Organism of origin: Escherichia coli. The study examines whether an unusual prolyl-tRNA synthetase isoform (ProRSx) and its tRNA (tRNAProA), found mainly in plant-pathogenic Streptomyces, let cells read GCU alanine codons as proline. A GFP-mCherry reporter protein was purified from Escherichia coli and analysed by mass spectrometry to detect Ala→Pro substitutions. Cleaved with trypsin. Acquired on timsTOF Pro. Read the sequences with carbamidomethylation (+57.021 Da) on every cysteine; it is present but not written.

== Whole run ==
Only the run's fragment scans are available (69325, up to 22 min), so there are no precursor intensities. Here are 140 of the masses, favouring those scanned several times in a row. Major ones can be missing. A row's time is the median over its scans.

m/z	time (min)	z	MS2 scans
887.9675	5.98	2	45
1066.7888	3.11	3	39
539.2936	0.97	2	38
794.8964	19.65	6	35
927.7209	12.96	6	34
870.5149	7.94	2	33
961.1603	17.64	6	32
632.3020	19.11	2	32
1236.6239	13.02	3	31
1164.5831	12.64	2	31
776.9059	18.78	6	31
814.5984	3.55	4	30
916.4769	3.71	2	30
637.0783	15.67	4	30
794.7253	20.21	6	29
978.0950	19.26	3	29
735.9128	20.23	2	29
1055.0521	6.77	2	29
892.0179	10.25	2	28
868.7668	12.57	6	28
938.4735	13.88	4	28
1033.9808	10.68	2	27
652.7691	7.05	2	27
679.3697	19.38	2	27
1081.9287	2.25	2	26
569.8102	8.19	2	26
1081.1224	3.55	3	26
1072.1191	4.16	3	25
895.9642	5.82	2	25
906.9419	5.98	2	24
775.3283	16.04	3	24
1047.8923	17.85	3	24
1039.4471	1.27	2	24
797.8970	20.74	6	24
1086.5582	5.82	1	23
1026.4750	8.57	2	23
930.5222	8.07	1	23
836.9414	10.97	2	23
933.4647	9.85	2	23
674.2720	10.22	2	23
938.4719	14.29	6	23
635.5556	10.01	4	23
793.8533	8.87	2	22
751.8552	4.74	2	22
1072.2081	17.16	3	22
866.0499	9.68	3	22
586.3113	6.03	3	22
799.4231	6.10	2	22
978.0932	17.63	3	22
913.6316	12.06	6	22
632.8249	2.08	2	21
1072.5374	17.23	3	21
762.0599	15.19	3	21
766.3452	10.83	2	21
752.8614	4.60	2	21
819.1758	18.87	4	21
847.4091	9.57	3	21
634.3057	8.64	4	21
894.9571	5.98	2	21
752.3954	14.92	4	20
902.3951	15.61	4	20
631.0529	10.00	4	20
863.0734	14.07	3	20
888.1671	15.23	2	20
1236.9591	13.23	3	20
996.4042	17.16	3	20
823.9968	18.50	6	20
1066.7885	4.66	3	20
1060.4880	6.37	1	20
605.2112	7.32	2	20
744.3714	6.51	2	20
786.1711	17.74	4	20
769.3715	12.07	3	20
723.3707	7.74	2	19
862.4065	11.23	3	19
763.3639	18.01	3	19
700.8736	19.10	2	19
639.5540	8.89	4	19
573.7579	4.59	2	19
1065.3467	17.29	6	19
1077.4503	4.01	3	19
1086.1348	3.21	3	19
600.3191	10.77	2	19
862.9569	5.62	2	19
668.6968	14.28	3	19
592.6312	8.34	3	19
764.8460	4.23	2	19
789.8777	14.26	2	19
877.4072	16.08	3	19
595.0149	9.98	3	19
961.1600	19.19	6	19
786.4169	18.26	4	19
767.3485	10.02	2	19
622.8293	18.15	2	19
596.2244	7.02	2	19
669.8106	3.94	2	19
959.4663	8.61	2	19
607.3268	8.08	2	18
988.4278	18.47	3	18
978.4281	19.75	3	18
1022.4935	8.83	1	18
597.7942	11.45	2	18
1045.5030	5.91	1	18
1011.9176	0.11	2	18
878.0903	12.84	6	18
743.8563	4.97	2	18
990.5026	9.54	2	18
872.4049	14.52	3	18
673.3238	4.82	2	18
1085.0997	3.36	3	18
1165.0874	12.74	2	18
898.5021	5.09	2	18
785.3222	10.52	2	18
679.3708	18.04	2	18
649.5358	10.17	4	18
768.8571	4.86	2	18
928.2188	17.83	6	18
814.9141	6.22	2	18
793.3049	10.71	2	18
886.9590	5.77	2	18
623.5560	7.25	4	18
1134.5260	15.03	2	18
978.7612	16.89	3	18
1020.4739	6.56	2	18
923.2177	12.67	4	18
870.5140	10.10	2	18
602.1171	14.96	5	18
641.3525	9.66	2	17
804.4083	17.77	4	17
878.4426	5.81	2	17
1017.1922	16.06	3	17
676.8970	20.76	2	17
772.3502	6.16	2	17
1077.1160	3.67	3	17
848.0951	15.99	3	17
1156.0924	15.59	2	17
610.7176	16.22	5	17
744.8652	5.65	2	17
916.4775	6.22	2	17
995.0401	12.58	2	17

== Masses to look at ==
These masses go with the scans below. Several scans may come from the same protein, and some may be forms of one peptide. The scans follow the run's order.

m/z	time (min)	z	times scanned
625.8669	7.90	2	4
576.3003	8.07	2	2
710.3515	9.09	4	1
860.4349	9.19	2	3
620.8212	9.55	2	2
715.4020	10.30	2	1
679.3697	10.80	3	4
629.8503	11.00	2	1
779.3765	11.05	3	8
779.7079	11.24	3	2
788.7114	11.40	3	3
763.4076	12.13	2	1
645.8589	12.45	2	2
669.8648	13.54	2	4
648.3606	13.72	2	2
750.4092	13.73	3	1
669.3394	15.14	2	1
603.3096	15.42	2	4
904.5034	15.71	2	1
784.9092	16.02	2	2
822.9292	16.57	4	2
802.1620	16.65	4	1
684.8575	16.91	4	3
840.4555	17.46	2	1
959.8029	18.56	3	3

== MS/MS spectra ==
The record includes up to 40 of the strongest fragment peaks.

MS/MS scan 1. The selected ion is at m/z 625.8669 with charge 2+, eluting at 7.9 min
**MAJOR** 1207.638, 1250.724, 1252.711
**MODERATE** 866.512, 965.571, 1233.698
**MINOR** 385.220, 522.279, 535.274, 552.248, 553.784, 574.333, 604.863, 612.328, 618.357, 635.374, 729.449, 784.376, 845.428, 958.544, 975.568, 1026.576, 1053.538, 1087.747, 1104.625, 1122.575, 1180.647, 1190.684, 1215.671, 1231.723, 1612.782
Best candidate: [Carbamyl]-NKVHIINLEK
Est. probability: 25%
Also possible: NK[Carbamyl]VHIINLEK - 15%
From: Small ribosomal subunit protein uS2 (rpsB, P0A7V2), if the peptide is right
Peak labels under the best match: 729.449 = y(6), 866.512 = y(7), 965.571 = y(8), 385.220 = b(3), 522.279 = b(4), 635.374 = b(5), 975.568 = b(8), 1104.625 = b(9), 958.544 = b(8)-NH3, 1250.724 = parent

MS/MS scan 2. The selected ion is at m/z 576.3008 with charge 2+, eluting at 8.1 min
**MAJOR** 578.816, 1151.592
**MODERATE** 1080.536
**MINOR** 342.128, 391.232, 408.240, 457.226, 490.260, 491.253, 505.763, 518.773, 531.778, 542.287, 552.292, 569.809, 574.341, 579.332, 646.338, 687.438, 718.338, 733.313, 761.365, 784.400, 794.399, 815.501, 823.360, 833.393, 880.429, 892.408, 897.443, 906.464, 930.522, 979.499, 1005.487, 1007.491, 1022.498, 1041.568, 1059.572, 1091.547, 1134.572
Best candidate: ATVSMRDMLK
Est. probability: 99%
From: Small ribosomal subunit protein uS2 (rpsB, P0A7V2)
Peak labels: 391.232 = y(3), 880.429 = y(7), 979.499 = y(8), 490.260 = y(8)++, 1080.536 = y(9), 646.338 = b(6), 761.365 = b(7), 892.408 = b(8), 1005.487 = b(9), 531.778 = y(9)-H2O++, 1151.592 = parent

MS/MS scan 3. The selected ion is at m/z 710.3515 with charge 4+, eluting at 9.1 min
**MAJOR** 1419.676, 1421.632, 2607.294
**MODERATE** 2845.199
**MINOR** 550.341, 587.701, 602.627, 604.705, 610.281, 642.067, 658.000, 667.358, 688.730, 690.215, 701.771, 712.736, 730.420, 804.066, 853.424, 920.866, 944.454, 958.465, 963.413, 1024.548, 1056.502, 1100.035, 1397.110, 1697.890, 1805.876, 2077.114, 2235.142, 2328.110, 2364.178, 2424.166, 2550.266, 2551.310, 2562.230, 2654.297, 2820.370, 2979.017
Best candidate: IYHPEPLTSHSHIALCEDAANHIGR
Est. probability: 90%
From: Ribosomal RNA small subunit methyltransferase E (rsmE, P0AGL7)
Peak labels: 667.358 = y(6), 853.424 = y(8), 944.454 = y(17)++, 1100.035 = y(20)++, 2328.110 = y(21), 2562.230 = y(23)

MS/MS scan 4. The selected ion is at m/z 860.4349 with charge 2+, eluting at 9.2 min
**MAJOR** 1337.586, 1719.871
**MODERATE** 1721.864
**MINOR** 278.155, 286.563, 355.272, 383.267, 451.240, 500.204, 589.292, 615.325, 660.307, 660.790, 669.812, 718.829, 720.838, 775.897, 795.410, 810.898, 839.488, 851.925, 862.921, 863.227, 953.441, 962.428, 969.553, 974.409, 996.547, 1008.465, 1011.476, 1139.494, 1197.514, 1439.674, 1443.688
Best candidate: VALVPTMGNLHDGHMK
Est. probability: 90%
From: Pantothenate synthetase (panC, Q8X930)
Peak labels: 278.155 = y(2), 1008.465 = y(9), 1139.494 = y(10), 1337.586 = y(12), 718.829 = y(13)++, 810.898 = y(15)++, 383.267 = b(4), 996.547 = b(10), 660.307 = y(12)-H2O++, 660.790 = y(12)-NH3++, 851.925 = parent-NH3++

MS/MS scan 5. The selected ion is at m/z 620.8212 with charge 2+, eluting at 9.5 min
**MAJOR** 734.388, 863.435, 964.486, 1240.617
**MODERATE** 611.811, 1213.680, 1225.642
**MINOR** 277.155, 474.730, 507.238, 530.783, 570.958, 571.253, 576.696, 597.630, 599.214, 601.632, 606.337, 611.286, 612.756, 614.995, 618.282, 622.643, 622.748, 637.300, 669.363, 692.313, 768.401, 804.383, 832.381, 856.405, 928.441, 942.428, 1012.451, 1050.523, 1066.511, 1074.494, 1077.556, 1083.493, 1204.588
Best candidate: YLTEQGFQVR
Est. probability: 99%
From: DNA-binding dual transcriptional regulator OmpR (ompR, P0AA18)
Peak labels: 606.337 = y(5), 734.388 = y(6), 863.435 = y(7), 964.486 = y(8), 1077.556 = y(9), 277.155 = b(2), 507.238 = b(4), 692.313 = b(6), 1066.511 = b(9), 530.783 = y(9)-NH3++, 618.282 = b(5)-NH3, 611.811 = parent-H2O++, 1240.617 = parent

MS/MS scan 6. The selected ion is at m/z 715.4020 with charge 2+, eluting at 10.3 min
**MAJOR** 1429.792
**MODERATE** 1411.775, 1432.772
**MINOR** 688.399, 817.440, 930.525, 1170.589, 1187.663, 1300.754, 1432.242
Best candidate: ELEKLENSLGGIK
Est. probability: 90%
From: Small ribosomal subunit protein uS2 (rpsB, P0A7V2)
Peak labels: 688.399 = y(7), 817.440 = y(8), 930.525 = y(9), 1187.663 = y(11), 1300.754 = y(12), 1170.589 = b(11), 1429.792 = parent

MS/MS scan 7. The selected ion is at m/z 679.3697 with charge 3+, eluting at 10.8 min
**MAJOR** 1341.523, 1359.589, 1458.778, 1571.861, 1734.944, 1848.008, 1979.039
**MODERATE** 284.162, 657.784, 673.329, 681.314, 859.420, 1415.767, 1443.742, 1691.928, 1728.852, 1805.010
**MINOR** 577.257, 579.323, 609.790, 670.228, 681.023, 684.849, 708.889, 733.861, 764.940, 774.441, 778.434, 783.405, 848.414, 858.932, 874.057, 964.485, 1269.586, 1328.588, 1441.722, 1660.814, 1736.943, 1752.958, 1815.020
Best candidate: unassigned

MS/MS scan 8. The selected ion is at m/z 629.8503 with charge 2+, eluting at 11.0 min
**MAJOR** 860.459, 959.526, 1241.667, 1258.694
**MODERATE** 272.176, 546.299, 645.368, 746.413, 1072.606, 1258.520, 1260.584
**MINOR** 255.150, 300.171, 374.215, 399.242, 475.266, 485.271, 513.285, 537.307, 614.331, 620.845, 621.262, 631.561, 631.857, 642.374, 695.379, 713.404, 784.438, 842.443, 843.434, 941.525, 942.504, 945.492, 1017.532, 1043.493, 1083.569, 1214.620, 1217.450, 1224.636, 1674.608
Best candidate: WLVNTVATQAR
Est. probability: 99%
From: Protease HtpX (htpX, P65813)
Peak labels: 374.215 = y(3), 475.266 = y(4), 546.299 = y(5), 645.368 = y(6), 746.413 = y(7), 860.459 = y(8), 959.526 = y(9), 1072.606 = y(10), 300.171 = b(2), 399.242 = b(3), 513.285 = b(4), 614.331 = b(5), 713.404 = b(6), 784.438 = b(7), 842.443 = y(8)-H2O, 843.434 = y(8)-NH3, 941.525 = y(9)-H2O, 942.504 = y(9)-NH3, 695.379 = b(6)-H2O, 272.176 = a(2), 620.845 = parent-H2O++, 1258.694 = parent

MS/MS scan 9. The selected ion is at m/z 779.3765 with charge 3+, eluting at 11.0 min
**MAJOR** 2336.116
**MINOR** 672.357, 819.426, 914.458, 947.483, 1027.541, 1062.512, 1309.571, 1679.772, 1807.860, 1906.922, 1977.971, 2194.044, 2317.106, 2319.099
Best candidate: AASEAVKDAALSCDQFFVNHR
Est. probability: 99%
From: Small ribosomal subunit protein uS2 (rpsB, P0A7V2)
Peak labels: 672.357 = y(5), 819.426 = y(6), 947.483 = y(7), 1062.512 = y(8), 1309.571 = y(10), 1679.772 = y(14), 1807.860 = y(15), 1906.922 = y(16), 1977.971 = y(17), 2194.044 = y(19), 914.458 = b(10), 1027.541 = b(11), 2336.116 = parent

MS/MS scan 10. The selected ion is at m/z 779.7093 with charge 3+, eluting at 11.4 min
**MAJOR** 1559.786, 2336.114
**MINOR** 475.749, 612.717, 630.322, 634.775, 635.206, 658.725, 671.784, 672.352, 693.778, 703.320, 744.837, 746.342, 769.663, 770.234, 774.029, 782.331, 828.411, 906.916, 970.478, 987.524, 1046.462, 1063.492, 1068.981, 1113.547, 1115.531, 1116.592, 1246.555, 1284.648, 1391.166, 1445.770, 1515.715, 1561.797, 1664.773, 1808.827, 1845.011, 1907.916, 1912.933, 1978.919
Best candidate: AASEAVKDAALSCDQ[Deamidated]FFVNHR
Est. probability: 45%
Also possible: AASEAVKDAALSCDQFFVN[Deamidated]HR - 10%
From: Small ribosomal subunit protein uS2 (rpsB, P0A7V2), if the peptide is right
Peak labels under the best match: 672.352 = y(5), 1063.492 = y(8), 1808.827 = y(15), 1907.916 = y(16), 1978.919 = y(17), 906.916 = b(17)++, 1046.462 = y(8)-NH3, 703.320 = y(11)-H2O++, 774.029 = parent-NH3+++

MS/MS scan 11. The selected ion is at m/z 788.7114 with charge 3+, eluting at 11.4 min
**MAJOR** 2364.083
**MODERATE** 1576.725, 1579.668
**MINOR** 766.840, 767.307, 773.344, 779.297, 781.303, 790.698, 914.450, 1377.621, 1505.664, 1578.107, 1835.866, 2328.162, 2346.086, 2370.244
Best candidate: AASEAVKDAALS[Formyl]CDQFFVNHR
Est. probability: 35%
From: Small ribosomal subunit protein uS2 (rpsB, P0A7V2), if the peptide is right
Peak labels: 1835.866 = y(15), 914.450 = b(10), 773.344 = b(15)++

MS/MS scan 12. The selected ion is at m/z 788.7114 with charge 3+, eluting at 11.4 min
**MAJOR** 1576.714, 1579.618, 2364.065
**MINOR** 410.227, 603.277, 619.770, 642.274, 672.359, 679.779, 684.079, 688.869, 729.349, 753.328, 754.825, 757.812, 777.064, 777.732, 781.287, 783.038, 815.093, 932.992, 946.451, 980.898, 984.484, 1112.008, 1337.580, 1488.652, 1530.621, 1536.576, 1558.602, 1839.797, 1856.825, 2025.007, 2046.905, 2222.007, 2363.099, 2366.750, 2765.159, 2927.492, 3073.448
Best candidate: AASEAVKDAALS[Formyl]CDQFFVNHR
Est. probability: 30%
From: Small ribosomal subunit protein uS2 (rpsB, P0A7V2), if the peptide is right
Peak labels: 672.359 = y(5), 1337.580 = y(10), 2222.007 = y(19), 1839.797 = b(17), 783.038 = parent-NH3+++

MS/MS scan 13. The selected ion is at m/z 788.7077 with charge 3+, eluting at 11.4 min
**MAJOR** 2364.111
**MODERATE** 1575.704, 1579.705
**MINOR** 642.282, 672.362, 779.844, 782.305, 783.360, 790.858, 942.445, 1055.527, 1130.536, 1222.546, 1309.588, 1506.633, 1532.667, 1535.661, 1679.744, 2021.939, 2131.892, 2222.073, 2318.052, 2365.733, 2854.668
Best candidate: AAS[Formyl]EAVKDAALSCDQFFVNHR
Est. probability: 35%
From: Small ribosomal subunit protein uS2 (rpsB, P0A7V2), if the peptide is right
Peak labels: 672.362 = y(5), 1222.546 = y(9), 1309.588 = y(10), 1679.744 = y(14), 2222.073 = y(19), 942.445 = b(10), 1055.527 = b(11), 783.360 = b(8)-NH3, 2364.111 = parent

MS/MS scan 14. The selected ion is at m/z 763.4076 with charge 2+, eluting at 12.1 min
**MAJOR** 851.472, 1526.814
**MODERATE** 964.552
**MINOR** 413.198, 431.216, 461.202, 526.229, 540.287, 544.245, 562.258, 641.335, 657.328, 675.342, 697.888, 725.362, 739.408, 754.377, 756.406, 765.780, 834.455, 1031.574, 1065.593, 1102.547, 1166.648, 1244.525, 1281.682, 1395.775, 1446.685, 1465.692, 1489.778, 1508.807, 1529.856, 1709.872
Best candidate: MIDTTLPLTDIHR
Est. probability: 99%
From: Adenosine deaminase (add, P22333)
Peak labels: 540.287 = y(4), 641.335 = y(5), 851.472 = y(7), 964.552 = y(8), 1065.593 = y(9), 1166.648 = y(10), 1281.682 = y(11), 697.888 = y(12)++, 461.202 = b(4), 562.258 = b(5), 675.342 = b(6), 834.455 = y(7)-NH3, 544.245 = b(5)-H2O, 657.328 = b(6)-H2O, 754.377 = b(7)-H2O, 431.216 = int(IDTT)

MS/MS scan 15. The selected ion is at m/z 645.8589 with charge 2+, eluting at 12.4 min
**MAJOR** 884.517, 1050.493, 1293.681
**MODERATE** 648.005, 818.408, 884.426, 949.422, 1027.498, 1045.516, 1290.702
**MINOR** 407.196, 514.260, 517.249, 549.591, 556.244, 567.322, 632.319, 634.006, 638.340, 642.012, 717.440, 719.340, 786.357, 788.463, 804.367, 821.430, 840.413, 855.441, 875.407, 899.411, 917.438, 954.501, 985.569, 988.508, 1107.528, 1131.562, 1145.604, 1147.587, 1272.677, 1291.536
Best candidate: SAFTPASEVLLR
Est. probability: 60%
From: Ribosomal RNA small subunit methyltransferase C (rsmC, Q8X510), if the peptide is right
Peak labels: 884.517 = y(8), 985.569 = y(9), 407.196 = b(4), 1290.702 = parent

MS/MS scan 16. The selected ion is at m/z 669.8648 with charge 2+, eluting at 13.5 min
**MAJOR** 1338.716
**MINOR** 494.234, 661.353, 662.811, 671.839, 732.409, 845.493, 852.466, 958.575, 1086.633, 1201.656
Best candidate: HDQLLMLIAER
Est. probability: 90%
From: HTH-type transcriptional repressor CsqR (csqR, P32144)
Peak labels: 732.409 = y(6), 845.493 = y(7), 958.575 = y(8), 1086.633 = y(9), 1201.656 = y(10), 494.234 = b(4), 661.353 = parent-NH3++, 1338.716 = parent

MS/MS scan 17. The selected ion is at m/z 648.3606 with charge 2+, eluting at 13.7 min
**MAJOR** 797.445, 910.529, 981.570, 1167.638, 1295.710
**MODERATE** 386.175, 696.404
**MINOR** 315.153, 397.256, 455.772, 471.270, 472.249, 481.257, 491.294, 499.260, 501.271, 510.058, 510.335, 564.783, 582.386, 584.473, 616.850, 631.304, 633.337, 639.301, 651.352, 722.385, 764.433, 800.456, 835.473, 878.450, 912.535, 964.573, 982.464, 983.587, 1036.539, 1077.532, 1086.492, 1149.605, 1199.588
Best candidate: GAWALTDALHIK
Est. probability: 99%
From: Lactaldehyde reductase (fucO, P0A9S2)
Peak labels: 397.256 = y(3), 510.335 = y(4), 696.404 = y(6), 797.445 = y(7), 910.529 = y(8), 455.772 = y(8)++, 981.570 = y(9), 491.294 = y(9)++, 1167.638 = y(10), 386.175 = b(4), 499.260 = b(5), 1036.539 = b(10), 1149.605 = b(11), 481.257 = b(5)-H2O, 471.270 = a(5), 1295.710 = parent

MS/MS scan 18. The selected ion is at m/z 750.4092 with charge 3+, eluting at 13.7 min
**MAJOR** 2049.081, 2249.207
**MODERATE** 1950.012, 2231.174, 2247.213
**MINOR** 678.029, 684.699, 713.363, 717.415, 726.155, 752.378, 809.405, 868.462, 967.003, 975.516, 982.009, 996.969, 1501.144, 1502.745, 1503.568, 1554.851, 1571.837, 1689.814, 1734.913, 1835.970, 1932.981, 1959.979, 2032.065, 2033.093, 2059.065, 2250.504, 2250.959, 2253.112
Best candidate: SLVNTYQEILKNELAEKEK
Est. probability: 90%
From: Cytosol non-specific dipeptidase (pepD, P15288)
Peak labels: 717.415 = y(6), 1571.837 = y(13), 1734.913 = y(14), 1835.970 = y(15), 1950.012 = y(16), 975.516 = y(16)++, 2049.081 = y(17), 1554.851 = y(13)-NH3, 1932.981 = y(16)-NH3, 967.003 = y(16)-NH3++, 2032.065 = y(17)-NH3, 2249.207 = parent

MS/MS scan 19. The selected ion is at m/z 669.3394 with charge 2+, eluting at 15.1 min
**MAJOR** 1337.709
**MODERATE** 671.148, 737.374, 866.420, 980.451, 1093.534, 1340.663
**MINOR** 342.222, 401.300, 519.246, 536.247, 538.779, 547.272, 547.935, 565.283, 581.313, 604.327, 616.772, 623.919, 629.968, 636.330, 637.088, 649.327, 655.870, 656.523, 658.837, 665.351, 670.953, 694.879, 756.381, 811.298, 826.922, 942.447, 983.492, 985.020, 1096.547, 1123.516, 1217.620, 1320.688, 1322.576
Best candidate: MILNETAWFGR
Est. probability: 99%
From: Lactaldehyde reductase (fucO, P0A9S2)
Peak labels: 565.283 = y(4), 636.330 = y(5), 737.374 = y(6), 866.420 = y(7), 980.451 = y(8), 1093.534 = y(9), 547.272 = y(9)++, 942.447 = b(8)-NH3

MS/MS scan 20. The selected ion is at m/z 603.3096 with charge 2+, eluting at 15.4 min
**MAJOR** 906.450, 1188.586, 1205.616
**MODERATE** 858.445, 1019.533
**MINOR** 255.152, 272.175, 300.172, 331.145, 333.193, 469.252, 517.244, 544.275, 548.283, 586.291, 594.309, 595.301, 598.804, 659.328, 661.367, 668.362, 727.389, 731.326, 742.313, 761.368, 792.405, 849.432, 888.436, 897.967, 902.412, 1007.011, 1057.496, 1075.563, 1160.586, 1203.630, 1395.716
Best candidate: WLGGMLTNWK
Est. probability: 99%
From: Small ribosomal subunit protein uS2 (rpsB, P0A7V2)
Peak labels: 333.193 = y(2), 548.283 = y(4), 661.367 = y(5), 792.405 = y(6), 849.432 = y(7), 906.450 = y(8), 1019.533 = y(9), 300.172 = b(2), 888.436 = y(8)-H2O, 272.175 = a(2), 594.309 = parent-H2O++, 1205.616 = parent

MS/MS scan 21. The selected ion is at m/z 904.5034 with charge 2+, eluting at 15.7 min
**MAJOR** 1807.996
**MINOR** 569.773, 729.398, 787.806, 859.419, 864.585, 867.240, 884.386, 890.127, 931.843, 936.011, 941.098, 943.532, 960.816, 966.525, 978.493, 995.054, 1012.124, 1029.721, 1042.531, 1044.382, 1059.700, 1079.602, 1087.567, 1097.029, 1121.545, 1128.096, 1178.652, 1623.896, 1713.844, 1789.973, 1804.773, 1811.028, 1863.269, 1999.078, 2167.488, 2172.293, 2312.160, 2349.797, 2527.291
Best candidate: ALLNSMVIGVTEGFTKK
Est. probability: 60%
From: Large ribosomal subunit protein uL6 (rplF, P0AG57), if the peptide is right
Peak labels: 966.525 = y(9), 1079.602 = y(10), 1623.896 = y(15), 729.398 = b(7), 1807.996 = parent

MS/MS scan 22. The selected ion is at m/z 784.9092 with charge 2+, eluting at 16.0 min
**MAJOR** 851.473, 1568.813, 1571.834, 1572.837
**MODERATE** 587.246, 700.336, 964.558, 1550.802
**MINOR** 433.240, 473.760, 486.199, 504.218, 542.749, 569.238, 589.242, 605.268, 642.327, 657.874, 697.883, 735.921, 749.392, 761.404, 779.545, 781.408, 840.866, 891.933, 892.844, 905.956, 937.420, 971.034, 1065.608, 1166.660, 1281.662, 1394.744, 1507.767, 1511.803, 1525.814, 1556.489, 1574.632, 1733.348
Compared with scan 14, this peptide measures about 43.00 Da heavier. The peaks in common include that scan's y(7), y(8), y(9), y(10), y(11) and y(12)++. Shifted by that mass: scan 14's b(4) to 504.218, b(5) to 605.268.
Best candidate: [Carbamyl]-MIDTTLPLTDIHR
Est. probability: 85%
From: Adenosine deaminase (add, P22333)
Peak labels: 851.473 = y(7), 964.558 = y(8), 1065.608 = y(9), 1166.660 = y(10), 1281.662 = y(11), 1394.744 = y(12), 697.883 = y(12)++, 504.218 = b(4), 605.268 = b(5), 486.199 = b(4)-H2O, 587.246 = b(5)-H2O, 700.336 = b(6)-H2O, 1568.813 = parent

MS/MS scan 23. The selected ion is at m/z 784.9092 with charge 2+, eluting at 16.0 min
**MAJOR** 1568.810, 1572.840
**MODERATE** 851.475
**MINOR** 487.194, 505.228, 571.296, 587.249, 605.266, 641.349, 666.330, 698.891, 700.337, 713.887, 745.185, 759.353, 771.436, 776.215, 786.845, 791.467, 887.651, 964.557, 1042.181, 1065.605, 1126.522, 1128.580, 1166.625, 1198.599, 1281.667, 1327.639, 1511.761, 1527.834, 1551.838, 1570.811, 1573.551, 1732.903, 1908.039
Best candidate: [Carbamyl]-MIDTTLPLTDIHR
Est. probability: 30%
From: Adenosine deaminase (add, P22333), if the peptide is right
Peak labels: 641.349 = y(5), 851.475 = y(7), 964.557 = y(8), 1065.605 = y(9), 1281.667 = y(11), 605.266 = b(5), 587.249 = b(5)-H2O, 700.337 = b(6)-H2O, 1568.810 = parent

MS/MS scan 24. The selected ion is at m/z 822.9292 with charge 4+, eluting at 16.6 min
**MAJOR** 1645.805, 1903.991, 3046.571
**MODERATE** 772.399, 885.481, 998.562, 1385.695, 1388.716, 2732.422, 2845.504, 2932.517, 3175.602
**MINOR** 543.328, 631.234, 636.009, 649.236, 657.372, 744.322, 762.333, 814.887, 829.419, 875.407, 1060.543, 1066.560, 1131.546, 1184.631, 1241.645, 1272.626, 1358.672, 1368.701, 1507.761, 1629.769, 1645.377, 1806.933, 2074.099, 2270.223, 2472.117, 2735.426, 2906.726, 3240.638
Best candidate: LENSLGGIKDMGGLPDALFVIDADHEHIAIK
Est. probability: 90%
From: Small ribosomal subunit protein uS2 (rpsB, P0A7V2)
Peak labels: 1806.933 = y(16), 1903.991 = y(17), 2074.099 = y(19), 2732.422 = y(26), 2845.504 = y(27), 2932.517 = y(28), 3046.571 = y(29), 3175.602 = y(30), 1272.626 = b(13), 1385.695 = b(14), 1131.546 = y(10)-NH3, 1368.701 = b(14)-NH3
Further peaks fit a co-eluting peptide: EEFGGELIDGGPWLK (2+), giving 543.328 = y(4), 657.372 = y(6), 762.333 = b(7), 772.399 = y(7), 885.481 = y(8), 998.562 = y(9), 1184.631 = y(11), 1241.645 = y(12), 1388.716 = y(13)

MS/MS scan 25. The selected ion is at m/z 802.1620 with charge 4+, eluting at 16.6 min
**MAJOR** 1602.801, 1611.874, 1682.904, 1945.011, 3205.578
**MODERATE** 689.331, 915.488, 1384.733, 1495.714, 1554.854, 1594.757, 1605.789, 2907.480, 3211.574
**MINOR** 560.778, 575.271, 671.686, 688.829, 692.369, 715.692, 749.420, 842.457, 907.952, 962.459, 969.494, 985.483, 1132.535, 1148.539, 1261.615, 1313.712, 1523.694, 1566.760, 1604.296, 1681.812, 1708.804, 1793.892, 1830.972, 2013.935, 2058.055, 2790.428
Best candidate: LWDQQGKEYIDFAGGIAVNALGHAHPELR
Est. probability: 90%
From: Succinylornithine transaminase (astC, P77581)
Peak labels: 1313.712 = y(12), 1384.733 = y(13), 749.420 = y(14)++, 1554.854 = y(15), 1611.874 = y(16), 1682.904 = y(17), 915.488 = y(18)++, 1945.011 = y(19), 969.494 = y(27)+++, 985.483 = b(8), 1148.539 = b(9), 1261.615 = b(10), 688.829 = b(11)++, 1594.757 = b(13), 1708.804 = b(15), 1566.760 = a(13), 689.331 = b(11)++ iso1

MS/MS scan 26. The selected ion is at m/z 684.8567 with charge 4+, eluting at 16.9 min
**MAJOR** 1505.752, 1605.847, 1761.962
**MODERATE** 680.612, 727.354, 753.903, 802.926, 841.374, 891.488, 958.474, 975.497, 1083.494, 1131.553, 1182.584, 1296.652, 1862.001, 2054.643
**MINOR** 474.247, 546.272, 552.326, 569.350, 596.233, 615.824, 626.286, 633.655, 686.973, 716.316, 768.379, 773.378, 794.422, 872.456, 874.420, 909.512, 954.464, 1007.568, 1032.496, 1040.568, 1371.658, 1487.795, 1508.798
Best candidate: no confident match

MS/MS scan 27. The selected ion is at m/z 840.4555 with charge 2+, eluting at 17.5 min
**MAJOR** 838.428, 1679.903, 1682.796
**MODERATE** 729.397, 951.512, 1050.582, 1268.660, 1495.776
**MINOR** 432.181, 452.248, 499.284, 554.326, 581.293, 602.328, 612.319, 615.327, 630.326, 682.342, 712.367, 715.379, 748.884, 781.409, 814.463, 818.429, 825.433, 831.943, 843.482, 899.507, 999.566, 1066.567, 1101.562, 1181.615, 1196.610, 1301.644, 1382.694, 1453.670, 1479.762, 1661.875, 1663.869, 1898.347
Best candidate: ALLNSMVIGVTEGFTK
Est. probability: 99%
From: Large ribosomal subunit protein uL6 (rplF, P0AG57)
Peak labels: 452.248 = y(4), 581.293 = y(5), 682.342 = y(6), 781.409 = y(7), 838.428 = y(8), 951.512 = y(9), 1050.582 = y(10), 1181.615 = y(11), 1268.660 = y(12), 1382.694 = y(13), 1495.776 = y(14), 499.284 = b(5), 630.326 = b(6), 729.397 = b(7), 899.507 = b(9), 612.319 = b(6)-H2O, 712.367 = b(7)-NH3, 602.328 = a(6), 831.943 = parent-NH3++, 1679.903 = parent

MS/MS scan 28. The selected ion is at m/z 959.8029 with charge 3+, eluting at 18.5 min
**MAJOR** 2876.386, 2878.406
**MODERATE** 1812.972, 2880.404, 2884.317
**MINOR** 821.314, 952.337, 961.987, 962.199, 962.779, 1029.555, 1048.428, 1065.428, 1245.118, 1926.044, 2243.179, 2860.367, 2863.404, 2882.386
Best candidate: ENFDEWMIPVYAPAPFIPVRGEGSR
Est. probability: 60%
From: Succinylornithine transaminase (astC, P77581), if the peptide is right
Peak labels: 1812.972 = y(17), 1926.044 = y(18), 2243.179 = y(20), 821.314 = b(6), 952.337 = b(7), 1065.428 = b(8), 1048.428 = b(8)-NH3

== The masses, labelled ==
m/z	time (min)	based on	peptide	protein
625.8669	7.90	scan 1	[Carbamyl]-NKVHIINLEK (only a guess)	rpsB, if the peptide is right
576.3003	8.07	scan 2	ATVSMRDMLK	rpsB
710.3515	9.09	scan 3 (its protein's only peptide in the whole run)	IYHPEPLTSHSHIALCEDAANHIGR	rsmE (rests on one peptide)
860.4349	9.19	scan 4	VALVPTMGNLHDGHMK	panC
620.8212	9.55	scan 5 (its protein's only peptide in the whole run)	YLTEQGFQVR	ompR (rests on one peptide)
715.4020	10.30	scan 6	ELEKLENSLGGIK	rpsB
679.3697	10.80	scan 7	unassigned	-
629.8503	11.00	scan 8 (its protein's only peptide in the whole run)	WLVNTVATQAR	htpX (rests on one peptide)
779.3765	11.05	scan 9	AASEAVKDAALSCDQFFVNHR	rpsB
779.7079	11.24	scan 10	AASEAVKDAALSCDQ[Deamidated]FFVNHR (only a guess)	rpsB, if the peptide is right
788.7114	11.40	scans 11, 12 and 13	AAS[Formyl]EAVKDAALSCDQFFVNHR (only a guess)	rpsB, if the peptide is right
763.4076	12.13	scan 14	MIDTTLPLTDIHR	add
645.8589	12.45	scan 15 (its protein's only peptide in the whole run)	SAFTPASEVLLR (uncertain)	rsmC, if the peptide is right (rests on one peptide)
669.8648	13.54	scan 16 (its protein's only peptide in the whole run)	HDQLLMLIAER	csqR (rests on one peptide)
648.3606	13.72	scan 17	GAWALTDALHIK	fucO
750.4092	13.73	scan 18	SLVNTYQEILKNELAEKEK	pepD
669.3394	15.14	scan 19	MILNETAWFGR	fucO
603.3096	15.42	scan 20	WLGGMLTNWK	rpsB
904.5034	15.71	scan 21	ALLNSMVIGVTEGFTKK (uncertain)	rplF, if the peptide is right
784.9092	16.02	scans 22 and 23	[Carbamyl]-MIDTTLPLTDIHR	add
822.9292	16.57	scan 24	LENSLGGIKDMGGLPDALFVIDADHEHIAIK	rpsB
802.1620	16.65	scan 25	LWDQQGKEYIDFAGGIAVNALGHAHPELR	astC
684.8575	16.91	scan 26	unassigned	-
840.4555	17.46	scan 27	ALLNSMVIGVTEGFTK	rplF
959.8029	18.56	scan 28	ENFDEWMIPVYAPAPFIPVRGEGSR (uncertain)	astC, if the peptide is right

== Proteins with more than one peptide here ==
- Scans 2, 6, 9, 20 and 24: 5 peptides of Small ribosomal subunit protein uS2 (rpsB, P0A7V2). These scans cover residues 2-11, 75-105 and 140-174 of its 241 residues. Scans 1, 10, 11, 12 and 13 may belong here too.
- Scans 17 and 19: 2 peptides of Lactaldehyde reductase (fucO, P0A9S2). These scans cover residues 5-15 and 208-219 of its 382 residues.